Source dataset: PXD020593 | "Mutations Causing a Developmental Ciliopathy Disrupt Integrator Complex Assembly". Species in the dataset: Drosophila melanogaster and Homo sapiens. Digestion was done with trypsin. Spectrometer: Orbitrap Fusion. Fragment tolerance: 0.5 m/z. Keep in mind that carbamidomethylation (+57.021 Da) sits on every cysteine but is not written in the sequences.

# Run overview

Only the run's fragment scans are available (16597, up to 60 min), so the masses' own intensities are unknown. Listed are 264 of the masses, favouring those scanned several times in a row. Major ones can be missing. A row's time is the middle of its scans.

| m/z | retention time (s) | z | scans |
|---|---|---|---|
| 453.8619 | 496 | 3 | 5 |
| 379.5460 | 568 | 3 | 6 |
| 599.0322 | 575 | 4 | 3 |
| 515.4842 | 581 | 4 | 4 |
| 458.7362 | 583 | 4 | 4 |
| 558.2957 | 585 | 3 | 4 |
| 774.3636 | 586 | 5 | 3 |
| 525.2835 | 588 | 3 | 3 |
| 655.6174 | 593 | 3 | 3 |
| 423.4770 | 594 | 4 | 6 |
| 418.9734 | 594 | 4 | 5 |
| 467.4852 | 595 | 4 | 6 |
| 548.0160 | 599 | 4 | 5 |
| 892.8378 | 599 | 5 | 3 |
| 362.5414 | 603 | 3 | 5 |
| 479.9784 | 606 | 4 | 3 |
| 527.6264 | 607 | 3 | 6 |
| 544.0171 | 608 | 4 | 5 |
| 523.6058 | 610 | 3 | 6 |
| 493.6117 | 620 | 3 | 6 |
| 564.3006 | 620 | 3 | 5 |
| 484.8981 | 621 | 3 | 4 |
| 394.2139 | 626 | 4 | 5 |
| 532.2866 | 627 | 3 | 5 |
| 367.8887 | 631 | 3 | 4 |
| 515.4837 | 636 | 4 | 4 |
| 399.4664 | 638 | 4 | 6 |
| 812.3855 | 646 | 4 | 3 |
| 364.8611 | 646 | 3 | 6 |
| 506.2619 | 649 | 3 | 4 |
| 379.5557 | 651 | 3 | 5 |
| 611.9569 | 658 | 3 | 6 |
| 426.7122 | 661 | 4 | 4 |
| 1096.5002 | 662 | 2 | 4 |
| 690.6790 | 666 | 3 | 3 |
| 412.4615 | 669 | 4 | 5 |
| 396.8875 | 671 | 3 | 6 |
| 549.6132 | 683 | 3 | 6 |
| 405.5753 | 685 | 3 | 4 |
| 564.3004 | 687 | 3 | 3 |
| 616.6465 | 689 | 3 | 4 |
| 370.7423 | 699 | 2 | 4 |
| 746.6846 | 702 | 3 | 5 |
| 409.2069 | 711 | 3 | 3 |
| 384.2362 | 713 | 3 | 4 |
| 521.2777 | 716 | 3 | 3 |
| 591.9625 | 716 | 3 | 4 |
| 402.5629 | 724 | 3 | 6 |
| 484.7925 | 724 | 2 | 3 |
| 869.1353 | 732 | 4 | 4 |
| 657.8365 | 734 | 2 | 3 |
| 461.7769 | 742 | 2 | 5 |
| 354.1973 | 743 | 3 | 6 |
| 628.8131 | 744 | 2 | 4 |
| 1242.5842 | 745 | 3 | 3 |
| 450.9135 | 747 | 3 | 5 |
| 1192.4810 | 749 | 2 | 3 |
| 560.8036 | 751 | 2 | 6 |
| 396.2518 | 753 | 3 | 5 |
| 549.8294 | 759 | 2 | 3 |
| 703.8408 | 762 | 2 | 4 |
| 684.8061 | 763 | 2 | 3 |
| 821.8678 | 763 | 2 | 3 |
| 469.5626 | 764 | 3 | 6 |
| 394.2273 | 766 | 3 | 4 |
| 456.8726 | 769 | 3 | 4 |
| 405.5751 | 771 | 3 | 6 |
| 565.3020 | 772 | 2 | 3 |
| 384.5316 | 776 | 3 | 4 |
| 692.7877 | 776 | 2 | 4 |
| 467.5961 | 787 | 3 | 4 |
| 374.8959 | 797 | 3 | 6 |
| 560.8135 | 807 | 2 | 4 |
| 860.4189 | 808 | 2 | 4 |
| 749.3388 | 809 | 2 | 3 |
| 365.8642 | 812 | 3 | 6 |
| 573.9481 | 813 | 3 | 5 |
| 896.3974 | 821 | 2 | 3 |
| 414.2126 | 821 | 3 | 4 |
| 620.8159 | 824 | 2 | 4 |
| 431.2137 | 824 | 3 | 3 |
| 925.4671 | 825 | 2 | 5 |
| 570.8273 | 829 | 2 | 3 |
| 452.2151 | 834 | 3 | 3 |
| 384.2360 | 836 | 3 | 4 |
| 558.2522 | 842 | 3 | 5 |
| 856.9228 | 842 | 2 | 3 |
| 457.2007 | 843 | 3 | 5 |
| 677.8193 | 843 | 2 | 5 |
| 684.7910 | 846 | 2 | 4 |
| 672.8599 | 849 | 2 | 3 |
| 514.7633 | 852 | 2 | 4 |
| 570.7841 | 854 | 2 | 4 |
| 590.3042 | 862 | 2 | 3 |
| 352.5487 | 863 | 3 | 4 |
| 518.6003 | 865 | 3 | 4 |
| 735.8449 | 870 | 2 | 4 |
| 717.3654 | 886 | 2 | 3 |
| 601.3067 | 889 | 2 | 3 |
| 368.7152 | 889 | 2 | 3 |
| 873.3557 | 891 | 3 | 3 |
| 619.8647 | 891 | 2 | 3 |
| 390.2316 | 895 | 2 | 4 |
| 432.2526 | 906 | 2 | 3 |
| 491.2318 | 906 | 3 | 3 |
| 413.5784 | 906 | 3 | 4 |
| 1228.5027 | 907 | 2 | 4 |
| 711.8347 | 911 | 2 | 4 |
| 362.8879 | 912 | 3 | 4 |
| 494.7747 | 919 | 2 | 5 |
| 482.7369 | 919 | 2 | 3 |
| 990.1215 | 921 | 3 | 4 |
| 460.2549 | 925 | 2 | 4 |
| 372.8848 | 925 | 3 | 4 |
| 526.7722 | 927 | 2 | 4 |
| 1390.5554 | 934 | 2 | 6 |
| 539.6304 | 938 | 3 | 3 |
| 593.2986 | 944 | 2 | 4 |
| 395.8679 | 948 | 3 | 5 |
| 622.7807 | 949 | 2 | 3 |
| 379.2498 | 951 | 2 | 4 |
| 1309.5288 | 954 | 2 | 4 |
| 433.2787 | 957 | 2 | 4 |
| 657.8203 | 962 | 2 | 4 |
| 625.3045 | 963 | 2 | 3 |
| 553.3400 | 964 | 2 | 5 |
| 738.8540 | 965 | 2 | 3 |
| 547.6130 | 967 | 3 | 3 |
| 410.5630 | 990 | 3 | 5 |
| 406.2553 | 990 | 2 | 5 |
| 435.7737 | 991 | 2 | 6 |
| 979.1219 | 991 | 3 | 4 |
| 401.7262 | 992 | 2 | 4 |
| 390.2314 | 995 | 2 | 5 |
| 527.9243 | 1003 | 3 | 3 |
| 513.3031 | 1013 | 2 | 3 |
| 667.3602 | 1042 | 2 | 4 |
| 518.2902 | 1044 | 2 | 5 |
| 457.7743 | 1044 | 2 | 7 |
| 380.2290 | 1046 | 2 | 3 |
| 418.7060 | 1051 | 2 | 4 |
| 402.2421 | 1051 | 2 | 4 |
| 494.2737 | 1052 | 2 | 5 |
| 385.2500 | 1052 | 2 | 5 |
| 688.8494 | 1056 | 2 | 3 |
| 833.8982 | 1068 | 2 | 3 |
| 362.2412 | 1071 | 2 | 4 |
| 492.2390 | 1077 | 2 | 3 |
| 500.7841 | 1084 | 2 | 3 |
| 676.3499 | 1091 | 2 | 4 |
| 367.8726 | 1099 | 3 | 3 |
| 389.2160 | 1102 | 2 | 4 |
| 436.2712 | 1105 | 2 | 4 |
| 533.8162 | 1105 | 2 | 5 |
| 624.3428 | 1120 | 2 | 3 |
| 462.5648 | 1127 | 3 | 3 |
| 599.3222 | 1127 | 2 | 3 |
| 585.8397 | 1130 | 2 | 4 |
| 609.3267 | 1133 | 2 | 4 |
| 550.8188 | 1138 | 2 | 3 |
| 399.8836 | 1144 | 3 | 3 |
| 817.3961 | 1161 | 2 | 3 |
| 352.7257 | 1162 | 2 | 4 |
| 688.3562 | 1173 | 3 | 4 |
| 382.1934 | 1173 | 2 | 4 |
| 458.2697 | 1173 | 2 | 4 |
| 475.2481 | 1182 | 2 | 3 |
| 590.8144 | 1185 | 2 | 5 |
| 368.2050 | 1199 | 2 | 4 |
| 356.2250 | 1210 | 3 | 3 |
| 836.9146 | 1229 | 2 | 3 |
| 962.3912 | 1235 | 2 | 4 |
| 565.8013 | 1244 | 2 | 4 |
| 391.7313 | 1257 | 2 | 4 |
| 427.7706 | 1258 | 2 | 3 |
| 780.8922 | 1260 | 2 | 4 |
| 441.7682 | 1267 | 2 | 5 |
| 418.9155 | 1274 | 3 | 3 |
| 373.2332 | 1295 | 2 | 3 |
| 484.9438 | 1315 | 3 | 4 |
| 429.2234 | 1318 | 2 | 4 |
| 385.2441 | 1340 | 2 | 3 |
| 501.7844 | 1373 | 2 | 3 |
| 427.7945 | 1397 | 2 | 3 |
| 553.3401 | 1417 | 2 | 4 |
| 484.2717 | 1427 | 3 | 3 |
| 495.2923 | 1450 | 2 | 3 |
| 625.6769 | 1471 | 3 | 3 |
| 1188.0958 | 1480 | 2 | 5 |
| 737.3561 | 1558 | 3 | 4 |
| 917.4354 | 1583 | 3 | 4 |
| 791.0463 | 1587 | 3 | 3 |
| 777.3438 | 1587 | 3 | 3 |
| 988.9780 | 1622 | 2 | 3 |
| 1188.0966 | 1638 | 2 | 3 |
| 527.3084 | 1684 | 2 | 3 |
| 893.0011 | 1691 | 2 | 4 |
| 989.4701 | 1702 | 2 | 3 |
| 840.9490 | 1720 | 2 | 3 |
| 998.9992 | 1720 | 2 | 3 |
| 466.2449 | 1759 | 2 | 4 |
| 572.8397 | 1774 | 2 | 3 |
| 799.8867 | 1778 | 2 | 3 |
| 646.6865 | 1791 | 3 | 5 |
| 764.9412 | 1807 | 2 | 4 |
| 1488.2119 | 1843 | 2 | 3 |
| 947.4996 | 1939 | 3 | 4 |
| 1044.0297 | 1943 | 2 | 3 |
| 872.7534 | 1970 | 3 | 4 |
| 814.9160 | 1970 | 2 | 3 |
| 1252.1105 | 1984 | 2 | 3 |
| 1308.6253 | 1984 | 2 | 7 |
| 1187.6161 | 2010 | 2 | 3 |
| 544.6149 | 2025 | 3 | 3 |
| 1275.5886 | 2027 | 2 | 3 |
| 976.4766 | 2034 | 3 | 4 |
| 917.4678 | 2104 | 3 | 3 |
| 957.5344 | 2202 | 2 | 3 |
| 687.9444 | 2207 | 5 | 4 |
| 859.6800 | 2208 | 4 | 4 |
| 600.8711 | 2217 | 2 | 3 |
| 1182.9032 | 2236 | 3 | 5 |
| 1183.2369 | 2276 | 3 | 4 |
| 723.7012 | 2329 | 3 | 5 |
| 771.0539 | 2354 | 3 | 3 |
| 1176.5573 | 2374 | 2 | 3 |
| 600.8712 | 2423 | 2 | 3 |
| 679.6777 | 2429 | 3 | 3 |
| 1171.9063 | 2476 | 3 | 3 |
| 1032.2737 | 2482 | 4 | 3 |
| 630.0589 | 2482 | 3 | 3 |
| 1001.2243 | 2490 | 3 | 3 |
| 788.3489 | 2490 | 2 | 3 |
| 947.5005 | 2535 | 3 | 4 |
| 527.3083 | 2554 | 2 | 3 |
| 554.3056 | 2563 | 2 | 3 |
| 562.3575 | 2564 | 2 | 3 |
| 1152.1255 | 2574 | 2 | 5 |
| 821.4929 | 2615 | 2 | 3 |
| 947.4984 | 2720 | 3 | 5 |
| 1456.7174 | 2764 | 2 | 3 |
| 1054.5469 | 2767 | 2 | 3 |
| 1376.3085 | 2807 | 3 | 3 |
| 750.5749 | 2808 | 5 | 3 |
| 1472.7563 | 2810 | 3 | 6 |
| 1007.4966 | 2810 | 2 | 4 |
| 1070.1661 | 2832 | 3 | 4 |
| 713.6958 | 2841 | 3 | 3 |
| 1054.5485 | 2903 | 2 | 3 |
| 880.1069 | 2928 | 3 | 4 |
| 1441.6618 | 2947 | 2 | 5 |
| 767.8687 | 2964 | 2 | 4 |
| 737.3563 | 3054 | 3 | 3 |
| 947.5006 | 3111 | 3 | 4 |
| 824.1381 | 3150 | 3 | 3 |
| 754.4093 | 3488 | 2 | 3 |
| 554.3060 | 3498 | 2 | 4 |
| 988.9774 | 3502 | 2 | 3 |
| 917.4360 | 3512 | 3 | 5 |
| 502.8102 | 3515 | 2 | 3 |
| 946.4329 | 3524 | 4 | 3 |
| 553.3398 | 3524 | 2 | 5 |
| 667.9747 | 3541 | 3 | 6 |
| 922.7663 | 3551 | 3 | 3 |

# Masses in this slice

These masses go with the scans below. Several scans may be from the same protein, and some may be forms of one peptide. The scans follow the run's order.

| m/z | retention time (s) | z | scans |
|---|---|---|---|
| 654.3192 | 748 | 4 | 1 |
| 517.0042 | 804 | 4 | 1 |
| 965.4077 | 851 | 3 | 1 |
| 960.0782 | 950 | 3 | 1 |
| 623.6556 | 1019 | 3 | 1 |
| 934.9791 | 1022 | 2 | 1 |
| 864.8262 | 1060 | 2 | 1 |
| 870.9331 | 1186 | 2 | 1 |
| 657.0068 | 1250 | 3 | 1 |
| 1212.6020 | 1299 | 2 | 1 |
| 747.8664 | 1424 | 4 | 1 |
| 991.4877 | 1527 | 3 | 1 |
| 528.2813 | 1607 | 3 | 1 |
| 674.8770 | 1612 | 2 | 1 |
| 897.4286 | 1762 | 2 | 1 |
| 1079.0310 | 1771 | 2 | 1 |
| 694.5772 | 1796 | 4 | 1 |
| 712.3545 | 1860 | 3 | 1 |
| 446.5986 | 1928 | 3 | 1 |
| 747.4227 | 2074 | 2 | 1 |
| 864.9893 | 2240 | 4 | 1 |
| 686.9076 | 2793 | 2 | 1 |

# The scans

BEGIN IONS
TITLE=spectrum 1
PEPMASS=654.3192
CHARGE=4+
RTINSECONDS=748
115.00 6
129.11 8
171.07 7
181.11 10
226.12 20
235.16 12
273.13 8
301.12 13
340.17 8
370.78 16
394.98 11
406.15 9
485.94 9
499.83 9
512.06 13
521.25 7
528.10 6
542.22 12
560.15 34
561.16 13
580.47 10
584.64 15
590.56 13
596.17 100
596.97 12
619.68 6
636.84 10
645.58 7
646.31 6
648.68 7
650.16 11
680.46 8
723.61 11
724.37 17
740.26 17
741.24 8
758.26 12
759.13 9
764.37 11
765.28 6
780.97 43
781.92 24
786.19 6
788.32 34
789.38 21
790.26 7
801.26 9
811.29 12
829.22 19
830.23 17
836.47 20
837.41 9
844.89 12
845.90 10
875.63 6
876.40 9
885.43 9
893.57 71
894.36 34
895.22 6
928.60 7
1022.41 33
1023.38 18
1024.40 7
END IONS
Peak annotations:
- 788.32: y7
- 1022.41: y9
- 636.84: y11^2
- 680.46: y12^2
- 780.97: y14^2
- 844.89: y15^2
- 893.57: y16^2
- 596.17: y16^3
- 301.12: b2
- 560.15: b5
- 758.26: b7
- 829.22: b8
- 584.64: b11^2
- 542.22: b5-H2O
- 740.26: b7-H2O
- 811.29: b8-H2O
- 273.13: a2
- 561.16: b5 iso1
- 741.24: b7-H2O iso1
- 789.38: y7 iso1
- 1023.38: y9 iso1
Leading candidate: HYSTAPTAPQNSSIHPHPYAANPR (prob. 99%)
From: AT03418p (Mlf-RC, D3DN03)

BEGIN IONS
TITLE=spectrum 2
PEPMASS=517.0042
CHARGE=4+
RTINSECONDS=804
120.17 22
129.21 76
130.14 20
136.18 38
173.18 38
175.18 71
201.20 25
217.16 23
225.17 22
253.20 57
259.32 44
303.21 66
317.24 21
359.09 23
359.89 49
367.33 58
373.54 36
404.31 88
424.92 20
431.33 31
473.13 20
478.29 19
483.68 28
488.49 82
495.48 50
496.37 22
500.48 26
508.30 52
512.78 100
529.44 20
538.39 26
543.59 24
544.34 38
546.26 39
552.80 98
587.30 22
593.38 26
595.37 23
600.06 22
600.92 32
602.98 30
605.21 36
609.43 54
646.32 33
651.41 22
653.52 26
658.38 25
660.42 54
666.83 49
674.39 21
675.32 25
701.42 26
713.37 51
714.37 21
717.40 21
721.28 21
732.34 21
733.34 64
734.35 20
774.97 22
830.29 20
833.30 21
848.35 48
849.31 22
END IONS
Peak annotations:
- 175.18: y1
- 303.21: y2
- 404.31: y3
- 646.32: y5
- 733.34: y6
- 848.35: y7
- 424.92: y7^2
- 538.39: y9^2
- 602.98: y10^2
- 660.42: y11^2
- 253.20: b2
- 317.24: b5^2
- 431.33: b7^2
- 552.80: b9^2
- 609.43: b10^2
- 666.83: b11^2
- 774.97: b13^2
- 701.42: b12-H2O^2
- 225.17: a2
- 478.29: b4-H2O or y12^3
- 512.78: prec-H2O^4
- 734.35: y6 iso1
- 849.31: y7 iso1
Leading candidate: DHKDHIDENLDSELTKR (prob. 99%)
From: IP09819p (Dmel\CG15602, Q4QQ70)

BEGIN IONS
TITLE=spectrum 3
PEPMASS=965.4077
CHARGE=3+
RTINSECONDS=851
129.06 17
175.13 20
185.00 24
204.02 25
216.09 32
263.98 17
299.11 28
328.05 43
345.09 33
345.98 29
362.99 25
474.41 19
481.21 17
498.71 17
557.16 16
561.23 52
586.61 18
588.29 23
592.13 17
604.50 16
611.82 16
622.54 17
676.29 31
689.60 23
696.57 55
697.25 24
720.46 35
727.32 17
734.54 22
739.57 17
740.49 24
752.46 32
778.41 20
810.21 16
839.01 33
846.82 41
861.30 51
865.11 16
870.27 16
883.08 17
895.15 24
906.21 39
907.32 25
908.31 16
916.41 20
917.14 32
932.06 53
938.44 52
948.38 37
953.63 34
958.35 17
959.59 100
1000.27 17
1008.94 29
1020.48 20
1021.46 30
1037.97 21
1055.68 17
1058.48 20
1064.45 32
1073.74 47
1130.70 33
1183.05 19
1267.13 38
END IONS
Peak annotations:
- 175.13: y1
- 474.41: y4
- 561.23: y5
- 676.29: y6
- 906.21: y8
- 1020.48: y9
- 696.57: y13^2
- 740.49: y14^2
- 916.41: y17^2
- 1008.94: y19^2
- 1073.74: y20^2
- 216.09: b2
- 362.99: b3
- 345.09: b3-H2O
- 959.59: prec-H2O^3
- 907.32: y8 iso1
Leading candidate: QSM(+15.99)PCEEANHTNSPSSTNTEDSVLSR (prob. 99%)
From: UV excision repair protein RAD23 (Rad23, Q9XZE0)

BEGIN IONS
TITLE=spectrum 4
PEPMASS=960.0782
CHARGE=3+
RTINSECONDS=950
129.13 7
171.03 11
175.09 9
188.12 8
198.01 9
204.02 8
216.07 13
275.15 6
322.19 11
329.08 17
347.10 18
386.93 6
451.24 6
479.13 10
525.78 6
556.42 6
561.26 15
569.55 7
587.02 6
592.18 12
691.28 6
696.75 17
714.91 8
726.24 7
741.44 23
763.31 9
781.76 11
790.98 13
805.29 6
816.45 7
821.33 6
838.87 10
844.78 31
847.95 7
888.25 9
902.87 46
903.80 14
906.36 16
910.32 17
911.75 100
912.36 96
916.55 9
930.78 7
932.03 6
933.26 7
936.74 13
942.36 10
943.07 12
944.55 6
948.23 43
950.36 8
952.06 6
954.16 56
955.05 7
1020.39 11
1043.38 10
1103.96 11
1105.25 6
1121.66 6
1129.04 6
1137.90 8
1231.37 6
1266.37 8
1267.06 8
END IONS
Against scan 3, this peptide measures about 15.99 Da lighter. The peaks in common include scan 3's b2, y1, y5, y8, y9, y13^2 and y17^2. Shifted by that mass: scan 3's b3 to 347.10.
Peak annotations:
- 175.09: y1
- 561.26: y5
- 805.29: y7
- 906.36: y8
- 1020.39: y9
- 696.75: y13^2
- 847.95: y16^2
- 916.55: y17^2
- 1137.90: y21^2
- 1266.37: y23^2
- 844.78: y23^3
- 216.07: b2
- 347.10: b3
- 933.26: b8
- 1129.04: y21-H2O^2
- 198.01: b2-H2O
- 329.08: b3-H2O
- 188.12: a2 or y3^2
- 838.87: y16-H2O^2 or y23-H2O^3
- 954.16: prec-H2O^3
Leading candidate: QSMPCEEANHTNSPSSTNTEDSVLSR (prob. 99%)
From: UV excision repair protein RAD23 (Rad23, Q9XZE0)

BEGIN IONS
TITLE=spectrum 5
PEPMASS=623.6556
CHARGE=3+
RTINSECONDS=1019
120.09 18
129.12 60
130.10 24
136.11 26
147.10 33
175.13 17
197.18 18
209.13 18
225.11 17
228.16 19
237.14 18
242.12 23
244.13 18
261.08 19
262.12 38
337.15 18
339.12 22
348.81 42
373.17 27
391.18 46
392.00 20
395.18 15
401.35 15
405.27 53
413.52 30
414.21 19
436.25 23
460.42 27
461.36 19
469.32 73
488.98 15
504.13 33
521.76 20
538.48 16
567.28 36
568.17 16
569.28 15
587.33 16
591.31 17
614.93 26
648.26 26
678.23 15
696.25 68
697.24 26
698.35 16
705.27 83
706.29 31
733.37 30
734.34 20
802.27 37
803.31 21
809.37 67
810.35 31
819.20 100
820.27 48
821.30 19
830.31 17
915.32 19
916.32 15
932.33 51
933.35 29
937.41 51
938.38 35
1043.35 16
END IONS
Peak annotations:
- 147.10: y1
- 262.12: y2
- 391.18: y3
- 504.13: y4
- 591.31: y5
- 648.26: y6
- 705.27: y7
- 819.20: y8
- 932.33: y9
- 587.33: y11^2
- 337.15: b3
- 436.25: b4
- 567.28: b5
- 696.25: b6
- 348.81: b6^2
- 809.37: b7
- 405.27: b7^2
- 937.41: b8
- 469.32: b8^2
- 129.12: y1-H2O
- 678.23: b6-H2O
- 460.42: b8-H2O^2
- 568.17: b5 iso1
- 697.24: b6 iso1
- 706.29: y7 iso1
- 810.35: b7 iso1
- 820.27: y8 iso1
- 933.35: y9 iso1
- 938.38: b8 iso1
Leading candidate: KAHVMEIQLNGGSIEDK (prob. 99%)
From: Large ribosomal subunit protein uL3 (RpL3, O16797)

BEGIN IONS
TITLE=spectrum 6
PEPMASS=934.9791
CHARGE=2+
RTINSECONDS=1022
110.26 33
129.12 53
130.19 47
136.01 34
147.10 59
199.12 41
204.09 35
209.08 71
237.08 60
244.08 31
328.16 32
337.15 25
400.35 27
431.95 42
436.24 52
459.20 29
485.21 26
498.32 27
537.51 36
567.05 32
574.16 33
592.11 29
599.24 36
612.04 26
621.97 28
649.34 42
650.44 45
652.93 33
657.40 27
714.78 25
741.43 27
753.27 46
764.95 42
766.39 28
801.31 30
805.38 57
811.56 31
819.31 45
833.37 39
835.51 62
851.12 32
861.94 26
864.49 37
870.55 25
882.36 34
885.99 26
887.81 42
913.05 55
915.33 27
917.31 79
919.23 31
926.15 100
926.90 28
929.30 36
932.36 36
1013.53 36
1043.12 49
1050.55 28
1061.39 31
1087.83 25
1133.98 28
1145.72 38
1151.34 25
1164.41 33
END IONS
Same neutral mass as scan 5, at another charge and at about the same time. Shared peaks include that scan's b3, b4, y1, y8 and y9.
Peak annotations:
- 147.10: y1
- 819.31: y8
- 932.36: y9
- 835.51: y15^2
- 337.15: b3
- 436.24: b4
- 1050.55: b9
- 1164.41: b10
- 129.12: y1-H2O
- 801.31: y8-H2O
- 915.33: y9-NH3
- 861.94: b16^2 or y16-H2O^2
- 926.15: prec-H2O^2
- 926.90: prec-NH3^2
- 110.26: immonium H
Leading candidate: KAHVMEIQLNGGSIEDK (prob. 99%)
From: Large ribosomal subunit protein uL3 (RpL3, O16797)

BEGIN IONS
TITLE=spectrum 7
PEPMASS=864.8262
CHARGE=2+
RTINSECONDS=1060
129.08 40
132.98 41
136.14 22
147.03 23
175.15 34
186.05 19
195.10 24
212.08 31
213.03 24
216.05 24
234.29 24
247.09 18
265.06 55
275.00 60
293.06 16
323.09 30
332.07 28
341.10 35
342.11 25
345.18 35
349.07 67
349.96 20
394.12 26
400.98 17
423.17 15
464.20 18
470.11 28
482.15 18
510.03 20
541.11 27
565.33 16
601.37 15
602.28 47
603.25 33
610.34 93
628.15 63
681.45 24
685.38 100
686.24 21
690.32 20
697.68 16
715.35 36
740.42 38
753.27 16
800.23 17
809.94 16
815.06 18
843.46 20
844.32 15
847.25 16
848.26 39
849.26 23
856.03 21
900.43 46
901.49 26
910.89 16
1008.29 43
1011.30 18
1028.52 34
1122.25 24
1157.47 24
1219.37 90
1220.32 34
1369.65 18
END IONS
Peak annotations:
- 147.03: y1
- 234.29: y2
- 394.12: y3
- 541.11: y4
- 628.15: y5
- 848.26: y7
- 1008.29: y8
- 1122.25: y9
- 1219.37: y10
- 610.34: y10^2
- 690.32: y11^2
- 800.23: y13^2
- 293.06: b2
- 510.03: b4
- 129.08: y1-H2O
- 216.05: y2-H2O
- 275.00: b2-H2O
- 332.07: b3-H2O
- 265.06: a2
- 482.15: a4
- 856.03: prec-H2O^2
- 136.14: immonium Y
- 849.26: y7 iso1
- 1220.32: y10 iso1
Leading candidate: EYGCPNCGYSFCSK (prob. 99%)
From: IP09819p (Dmel\CG15602, Q4QQ70)

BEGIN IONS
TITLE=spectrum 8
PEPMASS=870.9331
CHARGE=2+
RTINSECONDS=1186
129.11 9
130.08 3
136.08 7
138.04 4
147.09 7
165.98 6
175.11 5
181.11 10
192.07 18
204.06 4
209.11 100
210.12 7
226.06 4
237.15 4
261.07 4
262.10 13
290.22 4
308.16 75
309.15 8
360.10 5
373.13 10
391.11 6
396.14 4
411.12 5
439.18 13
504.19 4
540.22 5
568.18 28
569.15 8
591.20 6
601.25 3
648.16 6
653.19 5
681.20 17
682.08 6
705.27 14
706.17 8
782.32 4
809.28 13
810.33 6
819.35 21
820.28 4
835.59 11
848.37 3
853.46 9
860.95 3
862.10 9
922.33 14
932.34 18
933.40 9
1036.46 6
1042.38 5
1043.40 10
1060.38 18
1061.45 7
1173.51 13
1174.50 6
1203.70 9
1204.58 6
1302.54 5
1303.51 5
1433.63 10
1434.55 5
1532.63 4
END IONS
Relative to scan 6, this peptide measures about 128.09 Da lighter. The peaks in common include that scan's y1, y8, y9 and y15^2. Shifted by that mass: scan 6's b3 to 209.11 (b2 here), b4 to 308.16 (b3 here), b9 to 922.33 (b8 here), b10 to 1036.46 (b9 here).
Peak annotations:
- 147.09: y1
- 262.10: y2
- 391.11: y3
- 504.19: y4
- 591.20: y5
- 648.16: y6
- 705.27: y7
- 819.35: y8
- 932.34: y9
- 1060.38: y10
- 1173.51: y11
- 1302.54: y12
- 1433.63: y13
- 1532.63: y14
- 835.59: y15^2
- 209.11: b2
- 308.16: b3
- 439.18: b4
- 568.18: b5
- 681.20: b6
- 809.28: b7
- 922.33: b8
- 1036.46: b9
- 129.11: y1-H2O
- 373.13: y3-H2O
- 1042.38: y10-H2O
- 1043.40: y10-NH3
- 290.22: b3-H2O
- 181.11: a2
- 411.12: a4
- 540.22: a5
- 653.19: a6
- 862.10: prec-H2O^2
- 569.15: b5 iso1
- 682.08: b6 iso1
- 706.17: y7 iso1
- 810.33: b7 iso1
- 820.28: y8 iso1
- 933.40: y9 iso1
- 1061.45: y10 iso1
- 1174.50: y11 iso1
- 1303.51: y12 iso1
- 1434.55: y13 iso1
Leading candidate: AHVMEIQLNGGSIEDK (prob. 99%)
From: Large ribosomal subunit protein uL3 (RpL3, O16797)

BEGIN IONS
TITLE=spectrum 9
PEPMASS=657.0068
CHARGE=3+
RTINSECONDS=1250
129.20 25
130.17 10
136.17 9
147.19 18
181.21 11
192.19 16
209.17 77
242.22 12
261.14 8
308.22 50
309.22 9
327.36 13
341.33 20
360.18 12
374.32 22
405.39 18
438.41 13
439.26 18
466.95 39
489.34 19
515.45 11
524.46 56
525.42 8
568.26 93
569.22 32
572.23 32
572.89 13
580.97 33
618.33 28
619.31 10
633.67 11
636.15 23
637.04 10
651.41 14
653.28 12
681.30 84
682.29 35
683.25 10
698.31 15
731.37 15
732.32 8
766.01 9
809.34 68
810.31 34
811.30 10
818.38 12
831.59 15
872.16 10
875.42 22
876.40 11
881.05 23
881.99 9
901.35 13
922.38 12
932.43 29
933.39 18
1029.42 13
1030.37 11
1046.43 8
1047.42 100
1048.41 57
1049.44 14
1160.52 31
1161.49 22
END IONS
Compared with scan 8, the neutral mass is about 228.15 Da heavier. Recurring here: scan 8's b2, b3, b4, b5, b6, b7, b8 and y1. Moved by the same mass: scan 8's y8 to 1047.42 (y10 here), y9 to 1160.52 (y11 here).
Peak annotations:
- 147.19: y1
- 374.32: y3
- 489.34: y4
- 618.33: y5
- 731.37: y6
- 818.38: y7
- 875.42: y8
- 438.41: y8^2
- 932.43: y9
- 466.95: y9^2
- 1047.42: y10
- 524.46: y10^2
- 1160.52: y11
- 580.97: y11^2
- 766.01: y14^2
- 831.59: y15^2
- 881.05: y16^2
- 209.17: b2
- 308.22: b3
- 439.26: b4
- 568.26: b5
- 681.30: b6
- 341.33: b6^2
- 809.34: b7
- 405.39: b7^2
- 922.38: b8
- 181.21: a2
- 653.28: a6
- 569.22: b5 iso1
- 619.31: y5 iso1
- 682.29: b6 iso1
- 732.32: y6 iso1
- 810.31: b7 iso1
- 876.40: y8 iso1
- 933.39: y9 iso1
- 1048.41: y10 iso1
- 1161.49: y11 iso1
Leading candidate: AHVMEIQLN(+0.98)GGSIEDKVK (prob. 95%)
From: Large ribosomal subunit protein uL3 (RpL3, O16797)

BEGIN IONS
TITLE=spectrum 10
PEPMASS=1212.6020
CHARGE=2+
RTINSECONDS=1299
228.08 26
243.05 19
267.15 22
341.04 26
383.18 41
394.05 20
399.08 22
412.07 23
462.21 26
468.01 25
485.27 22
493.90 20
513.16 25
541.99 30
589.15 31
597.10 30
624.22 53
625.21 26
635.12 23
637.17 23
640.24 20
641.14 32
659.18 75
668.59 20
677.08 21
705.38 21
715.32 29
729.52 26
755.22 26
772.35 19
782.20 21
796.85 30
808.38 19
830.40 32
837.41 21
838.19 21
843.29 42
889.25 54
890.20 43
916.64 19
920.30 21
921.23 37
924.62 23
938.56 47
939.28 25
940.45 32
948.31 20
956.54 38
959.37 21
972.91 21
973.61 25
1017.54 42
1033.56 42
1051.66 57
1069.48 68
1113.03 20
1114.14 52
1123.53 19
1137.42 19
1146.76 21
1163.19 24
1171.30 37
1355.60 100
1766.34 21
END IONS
Peak annotations:
- 462.21: y4
- 889.25: y9
- 1017.54: y10
- 1171.30: y12
- 1355.60: y14
- 940.45: y19^2
- 228.08: b2
- 659.18: b6
- 843.29: b8
- 956.54: b9
- 1069.48: b10
- 641.14: b6-H2O
- 939.28: b9-NH3
Leading candidate: LNESTNPSLIPSGPQPASATSAER (prob. 90%)
From: UV excision repair protein RAD23 (Rad23, Q9XZE0)

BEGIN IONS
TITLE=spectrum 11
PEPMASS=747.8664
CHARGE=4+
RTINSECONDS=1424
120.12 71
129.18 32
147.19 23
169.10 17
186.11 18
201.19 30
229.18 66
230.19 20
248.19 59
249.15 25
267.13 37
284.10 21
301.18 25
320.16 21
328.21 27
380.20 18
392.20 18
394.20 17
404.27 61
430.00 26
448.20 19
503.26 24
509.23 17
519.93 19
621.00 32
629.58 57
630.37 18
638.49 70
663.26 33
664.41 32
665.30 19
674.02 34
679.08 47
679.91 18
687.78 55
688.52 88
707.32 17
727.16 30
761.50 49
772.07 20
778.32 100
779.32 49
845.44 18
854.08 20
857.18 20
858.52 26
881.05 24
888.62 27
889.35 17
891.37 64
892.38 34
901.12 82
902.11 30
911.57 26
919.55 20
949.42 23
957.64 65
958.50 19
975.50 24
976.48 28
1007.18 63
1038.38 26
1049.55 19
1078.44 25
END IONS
Peak annotations:
- 147.19: y1
- 248.19: y2
- 404.27: y4
- 503.26: y5
- 663.26: y6
- 778.32: y7
- 891.37: y8
- 1038.38: y9
- 519.93: y9^2
- 267.13: b2
- 380.20: b3
- 509.23: b4
- 975.50: b8
- 638.49: b11^2
- 687.78: b12^2
- 761.50: b13^2
- 854.08: b15^2
- 911.57: b16^2
- 1049.55: b18^2
- 129.18: y1-H2O
- 845.44: b15-NH3^2 or b15-H2O^2
- 120.12: immonium F
- 779.32: y7 iso1
- 892.38: y8 iso1
Leading candidate: EHLEKPIQVSNVFGQDEM(+15.99)IDCVGVTK (prob. 99%)
From: Large ribosomal subunit protein uL3 (RpL3, O16797)

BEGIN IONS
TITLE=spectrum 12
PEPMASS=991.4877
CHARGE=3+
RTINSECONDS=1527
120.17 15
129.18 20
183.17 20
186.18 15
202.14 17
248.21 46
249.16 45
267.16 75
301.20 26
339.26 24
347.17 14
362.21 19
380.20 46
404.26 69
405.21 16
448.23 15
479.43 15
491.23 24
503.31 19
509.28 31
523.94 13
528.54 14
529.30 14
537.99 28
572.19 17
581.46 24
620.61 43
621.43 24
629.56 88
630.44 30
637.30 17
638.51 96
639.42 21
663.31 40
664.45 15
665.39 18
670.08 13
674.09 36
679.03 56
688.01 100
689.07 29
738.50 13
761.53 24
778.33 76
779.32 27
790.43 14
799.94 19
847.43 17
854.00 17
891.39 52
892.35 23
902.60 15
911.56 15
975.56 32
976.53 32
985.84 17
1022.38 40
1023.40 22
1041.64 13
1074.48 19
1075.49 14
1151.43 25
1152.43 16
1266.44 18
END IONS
Relative to scan 11, the neutral mass is about 16.00 Da lighter. Shared peaks include scan 11's b15^2, b16^2, y2, y4, y5, y6, y7 and y8. Moved by the same mass, divided by the ion's charge: that scan's b18^2 to 1041.64, y9 to 1022.38.
Peak annotations:
- 248.21: y2
- 347.17: y3
- 404.26: y4
- 503.31: y5
- 663.31: y6
- 778.33: y7
- 891.39: y8
- 1022.38: y9
- 1151.43: y10
- 1266.44: y11
- 799.94: y14^2
- 267.16: b2
- 380.20: b3
- 509.28: b4
- 637.30: b5
- 847.43: b7
- 975.56: b8
- 1074.48: b9
- 537.99: b9^2
- 581.46: b10^2
- 638.51: b11^2
- 688.01: b12^2
- 761.53: b13^2
- 854.00: b15^2
- 911.56: b16^2
- 1041.64: b18^2
- 129.18: y1-H2O
- 362.21: b3-H2O
- 491.23: b4-H2O
- 902.60: b16-H2O^2
- 985.84: prec-H2O^3
- 120.17: immonium F
- 405.21: y4 iso1
- 664.45: y6 iso1
- 779.32: y7 iso1
- 892.35: y8 iso1
- 1023.40: y9 iso1
- 1075.49: b9 iso1
- 1152.43: y10 iso1
Leading candidate: EHLEKPIQVSNVFGQDEMIDCVGVTK (prob. 99%)
From: Large ribosomal subunit protein uL3 (RpL3, O16797)

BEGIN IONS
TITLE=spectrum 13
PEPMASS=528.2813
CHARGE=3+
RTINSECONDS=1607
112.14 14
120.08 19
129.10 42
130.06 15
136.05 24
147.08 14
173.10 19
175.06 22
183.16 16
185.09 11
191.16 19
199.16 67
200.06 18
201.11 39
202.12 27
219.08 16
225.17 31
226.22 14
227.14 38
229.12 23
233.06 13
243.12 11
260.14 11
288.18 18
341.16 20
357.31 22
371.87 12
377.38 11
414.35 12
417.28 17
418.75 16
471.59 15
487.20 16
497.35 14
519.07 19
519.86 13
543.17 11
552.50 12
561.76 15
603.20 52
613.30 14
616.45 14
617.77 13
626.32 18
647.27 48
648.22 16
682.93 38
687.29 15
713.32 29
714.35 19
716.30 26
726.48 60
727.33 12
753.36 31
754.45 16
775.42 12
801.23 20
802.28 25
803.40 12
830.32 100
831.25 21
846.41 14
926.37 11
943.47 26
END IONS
Peak annotations:
- 175.06: y1
- 647.27: y5
- 775.42: y6
- 846.41: y7
- 497.35: y8^2
- 561.76: y9^2
- 626.32: y10^2
- 682.93: y11^2
- 726.48: y12^2
- 219.08: b2
- 201.11: b2-H2O
- 191.16: a2
- 120.08: immonium F
- 136.05: immonium Y
- 648.22: y5 iso1
Leading candidate: MSLEEFAKPLVYR (prob. 99%)
From: Sponge, isoform E (spg, Q9VAS8)

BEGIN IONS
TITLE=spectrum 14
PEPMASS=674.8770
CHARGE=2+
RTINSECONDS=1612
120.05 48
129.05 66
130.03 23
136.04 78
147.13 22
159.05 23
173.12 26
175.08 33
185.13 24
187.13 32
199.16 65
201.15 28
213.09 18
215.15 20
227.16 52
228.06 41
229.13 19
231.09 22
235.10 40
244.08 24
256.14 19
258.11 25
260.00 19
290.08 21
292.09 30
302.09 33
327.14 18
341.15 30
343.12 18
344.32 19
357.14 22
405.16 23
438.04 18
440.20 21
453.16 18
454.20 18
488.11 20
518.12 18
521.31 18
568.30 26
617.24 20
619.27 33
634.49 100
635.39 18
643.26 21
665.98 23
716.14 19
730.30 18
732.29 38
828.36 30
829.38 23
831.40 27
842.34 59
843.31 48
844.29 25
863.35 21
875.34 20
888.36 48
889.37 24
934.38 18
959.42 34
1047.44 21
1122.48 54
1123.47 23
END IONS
Peak annotations:
- 175.08: y1
- 290.08: y2
- 405.16: y3
- 619.27: y5
- 732.29: y6
- 831.40: y7
- 888.36: y8
- 959.42: y9
- 1122.48: y10
- 227.16: b2
- 518.12: b5
- 617.24: b6
- 730.30: b7
- 488.11: y4-H2O
- 199.16: a2
- 665.98: prec-H2O^2
- 136.04: immonium Y
- 889.37: y8 iso1
- 1123.47: y10 iso1
Leading candidate: LIYAGVILTDDR (prob. 99%)
From: UV excision repair protein RAD23 (Rad23, Q9XZE0)

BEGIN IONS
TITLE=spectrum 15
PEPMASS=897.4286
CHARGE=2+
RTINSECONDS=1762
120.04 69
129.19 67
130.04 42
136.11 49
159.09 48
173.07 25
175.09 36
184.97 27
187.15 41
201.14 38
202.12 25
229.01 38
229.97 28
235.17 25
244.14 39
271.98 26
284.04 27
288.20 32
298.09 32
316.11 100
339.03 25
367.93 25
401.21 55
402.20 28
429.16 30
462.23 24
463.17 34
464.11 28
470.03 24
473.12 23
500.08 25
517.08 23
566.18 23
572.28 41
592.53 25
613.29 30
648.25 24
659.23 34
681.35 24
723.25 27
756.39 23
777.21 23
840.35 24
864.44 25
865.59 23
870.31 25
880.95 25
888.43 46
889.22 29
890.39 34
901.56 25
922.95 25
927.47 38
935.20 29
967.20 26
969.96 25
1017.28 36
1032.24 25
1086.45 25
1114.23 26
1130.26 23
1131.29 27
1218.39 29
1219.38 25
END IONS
Peak annotations:
- 175.09: y1
- 288.20: y2
- 402.20: y3
- 473.12: y4
- 659.23: y5
- 566.18: y9^2
- 1218.39: y10
- 201.14: b2
- 316.11: b3
- 429.16: b4
- 756.39: y6-NH3
- 298.09: b3-H2O
- 173.07: a2
- 401.21: a4
- 120.04: immonium F
- 159.09: immonium W
- 1219.38: y10 iso1
Leading candidate: LSDIFSDQDNWANLR (prob. 99%)
From: Uncharacterized protein, isoform A (RalGPS, Q0E949)

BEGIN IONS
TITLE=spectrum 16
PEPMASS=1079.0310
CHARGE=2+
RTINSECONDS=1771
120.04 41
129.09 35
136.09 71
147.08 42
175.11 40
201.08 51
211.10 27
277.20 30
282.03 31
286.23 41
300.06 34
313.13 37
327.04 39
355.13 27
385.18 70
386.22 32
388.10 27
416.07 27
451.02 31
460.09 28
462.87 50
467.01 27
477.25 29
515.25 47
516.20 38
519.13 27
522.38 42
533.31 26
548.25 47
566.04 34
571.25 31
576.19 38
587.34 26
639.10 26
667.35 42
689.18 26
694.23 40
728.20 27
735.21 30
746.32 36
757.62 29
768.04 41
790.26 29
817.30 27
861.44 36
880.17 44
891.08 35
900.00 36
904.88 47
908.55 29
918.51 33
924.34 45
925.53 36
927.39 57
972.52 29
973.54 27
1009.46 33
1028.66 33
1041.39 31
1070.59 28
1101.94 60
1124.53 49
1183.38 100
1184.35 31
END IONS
Peak annotations:
- 175.11: y1
- 1183.38: y10
- 300.06: b3
- 576.19: b5
- 689.18: b6
- 861.44: b8
- 282.03: b3-H2O
- 120.04: immonium F
- 136.09: immonium Y
- 1184.35: y10 iso1
Leading candidate: AVEYLIN(+0.98)GIPAEEGTFYNR (prob. 45%); anything else (prob. 55%)
From: UV excision repair protein RAD23 (Rad23, Q9XZE0), if the peptide is right

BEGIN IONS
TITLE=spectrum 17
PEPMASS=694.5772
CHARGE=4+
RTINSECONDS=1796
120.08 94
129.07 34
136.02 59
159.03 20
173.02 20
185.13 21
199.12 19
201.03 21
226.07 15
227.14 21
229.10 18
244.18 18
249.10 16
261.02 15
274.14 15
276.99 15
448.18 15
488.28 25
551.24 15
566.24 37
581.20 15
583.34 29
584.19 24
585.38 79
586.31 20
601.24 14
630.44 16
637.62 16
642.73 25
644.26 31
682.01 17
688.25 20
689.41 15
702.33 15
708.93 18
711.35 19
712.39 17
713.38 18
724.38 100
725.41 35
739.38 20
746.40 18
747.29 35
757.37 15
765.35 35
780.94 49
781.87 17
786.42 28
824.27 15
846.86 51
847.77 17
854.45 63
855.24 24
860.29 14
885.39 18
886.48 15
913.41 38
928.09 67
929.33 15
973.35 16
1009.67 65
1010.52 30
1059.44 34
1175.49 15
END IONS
Peak annotations:
- 601.24: y5
- 585.38: y10^2
- 724.38: y12^2
- 780.94: y13^2
- 854.45: y14^2
- 928.09: y15^2
- 1059.44: y17^2
- 583.34: y5-H2O
- 739.38: y6-H2O or b8-H2O
- 757.37: y6 or b8
- 1009.67: y16^2 or b18^2
- 120.08: immonium F
- 136.02: immonium Y
Leading candidate: IGGDDAEVYFFLYDGSHMRPLSER selected as M+1 (prob. 90%)
From: Sponge, isoform E (spg, Q9VAS8)

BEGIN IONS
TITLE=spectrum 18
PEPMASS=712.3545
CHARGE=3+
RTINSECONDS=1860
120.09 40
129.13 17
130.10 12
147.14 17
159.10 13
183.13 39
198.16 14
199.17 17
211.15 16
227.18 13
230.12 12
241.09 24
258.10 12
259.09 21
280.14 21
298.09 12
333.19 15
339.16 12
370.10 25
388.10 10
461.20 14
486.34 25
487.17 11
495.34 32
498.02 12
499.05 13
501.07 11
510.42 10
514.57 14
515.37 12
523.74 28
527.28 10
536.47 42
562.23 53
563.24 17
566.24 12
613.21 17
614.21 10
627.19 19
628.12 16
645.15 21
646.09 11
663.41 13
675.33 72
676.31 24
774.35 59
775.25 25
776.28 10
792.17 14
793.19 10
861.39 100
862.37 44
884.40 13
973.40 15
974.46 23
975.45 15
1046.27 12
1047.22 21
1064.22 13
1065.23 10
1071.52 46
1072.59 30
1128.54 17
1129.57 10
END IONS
Peak annotations:
- 147.14: y1
- 333.19: y3
- 461.20: y4
- 562.23: y5
- 675.33: y6
- 774.35: y7
- 861.39: y8
- 974.46: y9
- 1071.52: y10
- 536.47: y10^2
- 1128.54: y11
- 258.10: b2
- 645.15: b5
- 792.17: b6
- 1064.22: b9
- 499.05: b4-NH3
- 1046.27: b9-H2O
- 523.74: b9-H2O^2
- 120.09: immonium F
- 563.24: y5 iso1
- 646.09: b5 iso1
- 676.31: y6 iso1
- 775.25: y7 iso1
- 862.37: y8 iso1
- 975.45: y9 iso1
- 1065.23: b9 iso1
- 1072.59: y10 iso1
- 1129.57: y11 iso1
Leading candidate: QEEEEFNTGPLSVLTQSVK (prob. 99%)
From: Probable small nuclear ribonucleoprotein Sm D2 (SmD2, Q9VI10)

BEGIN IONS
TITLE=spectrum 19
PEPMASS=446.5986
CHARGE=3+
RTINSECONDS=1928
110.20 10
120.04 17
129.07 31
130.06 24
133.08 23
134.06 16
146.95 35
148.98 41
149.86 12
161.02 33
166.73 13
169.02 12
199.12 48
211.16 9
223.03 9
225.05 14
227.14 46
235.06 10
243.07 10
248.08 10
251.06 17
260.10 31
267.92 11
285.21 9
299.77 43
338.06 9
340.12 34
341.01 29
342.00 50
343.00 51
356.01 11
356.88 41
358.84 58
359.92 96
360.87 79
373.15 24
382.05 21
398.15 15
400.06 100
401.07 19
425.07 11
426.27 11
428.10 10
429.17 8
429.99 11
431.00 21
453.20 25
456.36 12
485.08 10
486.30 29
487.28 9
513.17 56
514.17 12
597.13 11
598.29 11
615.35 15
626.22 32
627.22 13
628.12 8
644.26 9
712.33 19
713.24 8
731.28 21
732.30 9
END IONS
Peak annotations:
- 146.95: y1
- 260.10: y2
- 373.15: y3
- 486.30: y4
- 615.35: y5
- 712.33: y6
- 356.88: y6^2
- 400.06: b3
- 513.17: b4
- 626.22: b5
- 129.07: y1-H2O
- 243.07: y2-NH3
- 382.05: b3-H2O
- 235.06: a2
- 120.04: immonium F
- 401.07: b3 iso1
- 487.28: y4 iso1
- 514.17: b4 iso1
- 627.22: b5 iso1
- 713.24: y6 iso1
Leading candidate: DFHLLPELIIK (prob. 99%)
From: Sponge, isoform E (spg, Q9VAS8)

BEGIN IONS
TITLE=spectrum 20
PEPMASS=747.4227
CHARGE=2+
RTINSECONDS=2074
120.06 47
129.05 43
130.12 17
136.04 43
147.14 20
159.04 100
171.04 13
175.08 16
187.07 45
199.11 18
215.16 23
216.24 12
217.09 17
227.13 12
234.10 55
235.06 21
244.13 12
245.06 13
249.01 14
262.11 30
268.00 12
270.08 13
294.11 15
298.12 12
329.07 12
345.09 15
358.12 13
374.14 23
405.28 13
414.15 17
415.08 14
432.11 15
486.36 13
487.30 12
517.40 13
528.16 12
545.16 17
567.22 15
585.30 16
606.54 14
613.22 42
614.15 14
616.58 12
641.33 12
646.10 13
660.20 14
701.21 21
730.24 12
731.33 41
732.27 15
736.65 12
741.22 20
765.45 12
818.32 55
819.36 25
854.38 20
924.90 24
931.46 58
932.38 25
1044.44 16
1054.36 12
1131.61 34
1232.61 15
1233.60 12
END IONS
Peak annotations:
- 147.14: y1
- 374.14: y4
- 731.33: y7
- 818.32: y8
- 931.46: y9
- 1044.44: y10
- 1131.61: y11
- 1232.61: y12
- 262.11: b2
- 129.05: y1-H2O
- 245.06: b2-NH3
- 345.09: b3-H2O
- 432.11: b4-H2O
- 545.16: b5-H2O
- 234.10: a2
- 120.06: immonium F
- 732.27: y7 iso1
- 819.36: y8 iso1
- 932.38: y9 iso1
- 1233.60: y12 iso1
Leading candidate: NFTSLISPFLGVAK (prob. 99%)
From: Mediator of RNA polymerase II transcription subunit 26 (MED26, Q9V4F9)

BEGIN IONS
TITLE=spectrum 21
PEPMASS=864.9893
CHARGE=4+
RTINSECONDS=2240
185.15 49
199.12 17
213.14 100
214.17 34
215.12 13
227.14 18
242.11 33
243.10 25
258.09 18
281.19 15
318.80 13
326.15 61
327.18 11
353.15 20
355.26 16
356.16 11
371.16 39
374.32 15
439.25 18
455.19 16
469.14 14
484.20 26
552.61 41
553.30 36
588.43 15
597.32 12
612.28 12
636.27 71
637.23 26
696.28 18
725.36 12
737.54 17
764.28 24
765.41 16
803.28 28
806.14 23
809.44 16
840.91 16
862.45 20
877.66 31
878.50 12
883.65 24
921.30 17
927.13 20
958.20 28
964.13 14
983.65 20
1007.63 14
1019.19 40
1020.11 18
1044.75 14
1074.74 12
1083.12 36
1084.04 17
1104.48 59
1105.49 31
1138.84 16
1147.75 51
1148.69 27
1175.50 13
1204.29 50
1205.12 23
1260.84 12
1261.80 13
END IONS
Peak annotations:
- 636.27: y5
- 318.80: y5^2
- 764.28: y6
- 1104.48: y10
- 1175.50: y11
- 588.43: y11^2
- 806.14: y15^2
- 862.45: y16^2
- 927.13: y17^2
- 1019.19: y19^2
- 1083.12: y20^2
- 1147.75: y21^2
- 1204.29: y22^2
- 1260.84: y23^2
- 840.91: y23^3
- 883.65: y24^3
- 921.30: y25^3
- 964.13: y26^3
- 1044.75: y28^3
- 213.14: b2
- 326.15: b3
- 439.25: b4
- 696.28: b6
- 809.44: b7
- 185.15: a2
- 983.65: y18^2 or b17-H2O^2
- 637.23: y5 iso1
- 1105.49: y10 iso1
Leading candidate: VLILEQIQILEQALELHGQLAPSGVQPLHNR (prob. 99%)
From: Sponge, isoform E (spg, Q9VAS8)

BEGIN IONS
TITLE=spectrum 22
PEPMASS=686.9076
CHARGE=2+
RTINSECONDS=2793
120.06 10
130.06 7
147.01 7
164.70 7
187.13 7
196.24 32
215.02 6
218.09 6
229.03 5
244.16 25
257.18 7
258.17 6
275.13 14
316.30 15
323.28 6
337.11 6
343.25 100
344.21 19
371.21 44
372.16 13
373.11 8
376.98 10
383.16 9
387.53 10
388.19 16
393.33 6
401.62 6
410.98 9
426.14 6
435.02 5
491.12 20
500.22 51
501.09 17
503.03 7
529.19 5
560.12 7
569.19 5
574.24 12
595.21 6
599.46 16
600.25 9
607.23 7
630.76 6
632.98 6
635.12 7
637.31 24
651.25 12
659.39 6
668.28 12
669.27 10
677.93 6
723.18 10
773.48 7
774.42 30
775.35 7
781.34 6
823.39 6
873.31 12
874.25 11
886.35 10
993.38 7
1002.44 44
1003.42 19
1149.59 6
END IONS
Peak annotations: no assignments
Leading candidate: no reliable match

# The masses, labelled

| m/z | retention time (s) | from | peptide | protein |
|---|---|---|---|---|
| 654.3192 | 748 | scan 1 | HYSTAPTAPQNSSIHPHPYAANPR | Mlf-RC |
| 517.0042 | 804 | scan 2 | DHKDHIDENLDSELTKR | IP09819p (Q4QQ70) |
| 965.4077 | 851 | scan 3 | QSM(+15.99)PCEEANHTNSPSSTNTEDSVLSR | Rad23 |
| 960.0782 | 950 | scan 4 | QSMPCEEANHTNSPSSTNTEDSVLSR | Rad23 |
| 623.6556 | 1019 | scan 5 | KAHVMEIQLNGGSIEDK | RpL3 |
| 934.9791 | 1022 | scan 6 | KAHVMEIQLNGGSIEDK | RpL3 |
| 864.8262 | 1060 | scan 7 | EYGCPNCGYSFCSK | IP09819p (Q4QQ70) |
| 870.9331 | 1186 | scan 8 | AHVMEIQLNGGSIEDK | RpL3 |
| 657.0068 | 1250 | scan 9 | AHVMEIQLN(+0.98)GGSIEDKVK | RpL3 |
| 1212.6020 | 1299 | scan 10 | LNESTNPSLIPSGPQPASATSAER | Rad23 |
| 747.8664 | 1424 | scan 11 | EHLEKPIQVSNVFGQDEM(+15.99)IDCVGVTK | RpL3 |
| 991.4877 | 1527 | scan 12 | EHLEKPIQVSNVFGQDEMIDCVGVTK | RpL3 |
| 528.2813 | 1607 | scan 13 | MSLEEFAKPLVYR | spg |
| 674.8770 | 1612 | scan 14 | LIYAGVILTDDR | Rad23 |
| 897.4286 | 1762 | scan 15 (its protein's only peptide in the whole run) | LSDIFSDQDNWANLR | RalGPS (rests on one peptide) |
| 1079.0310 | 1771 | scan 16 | AVEYLIN(+0.98)GIPAEEGTFYNR (only a guess) | Rad23, if the peptide is right |
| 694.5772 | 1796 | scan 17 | IGGDDAEVYFFLYDGSHMRPLSER selected as M+1 | spg |
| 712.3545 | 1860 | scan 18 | QEEEEFNTGPLSVLTQSVK | SmD2 |
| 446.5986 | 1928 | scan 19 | DFHLLPELIIK | spg |
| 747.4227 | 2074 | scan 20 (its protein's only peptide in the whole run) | NFTSLISPFLGVAK | MED26 (rests on one peptide) |
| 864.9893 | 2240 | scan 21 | VLILEQIQILEQALELHGQLAPSGVQPLHNR | spg |
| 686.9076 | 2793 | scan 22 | unlabelled | - |

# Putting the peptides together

- Scans 2 and 7: 2 peptides of IP09819p (Dmel\CG15602, Q4QQ70). These scans cover residues 16-29 and 122-138 of its 342 residues.
- Scans 3, 4, 10 and 14: 3 peptides of UV excision repair protein RAD23 (Rad23, Q9XZE0). These scans cover residues 45-56, 101-126 and 209-232 of its 414 residues. Scan 16 may belong here too.
- Scans 5, 6, 8, 9, 11 and 12: 4 peptides of Large ribosomal subunit protein uL3 (RpL3, O16797). These scans cover residues 177-195 and 199-224 of its 416 residues.
- Scans 13, 17, 19 and 21: 4 peptides of Sponge, isoform E (spg, Q9VAS8). These scans cover residues 211-234, 344-354, 996-1008 and 1568-1598 of its 2187 residues.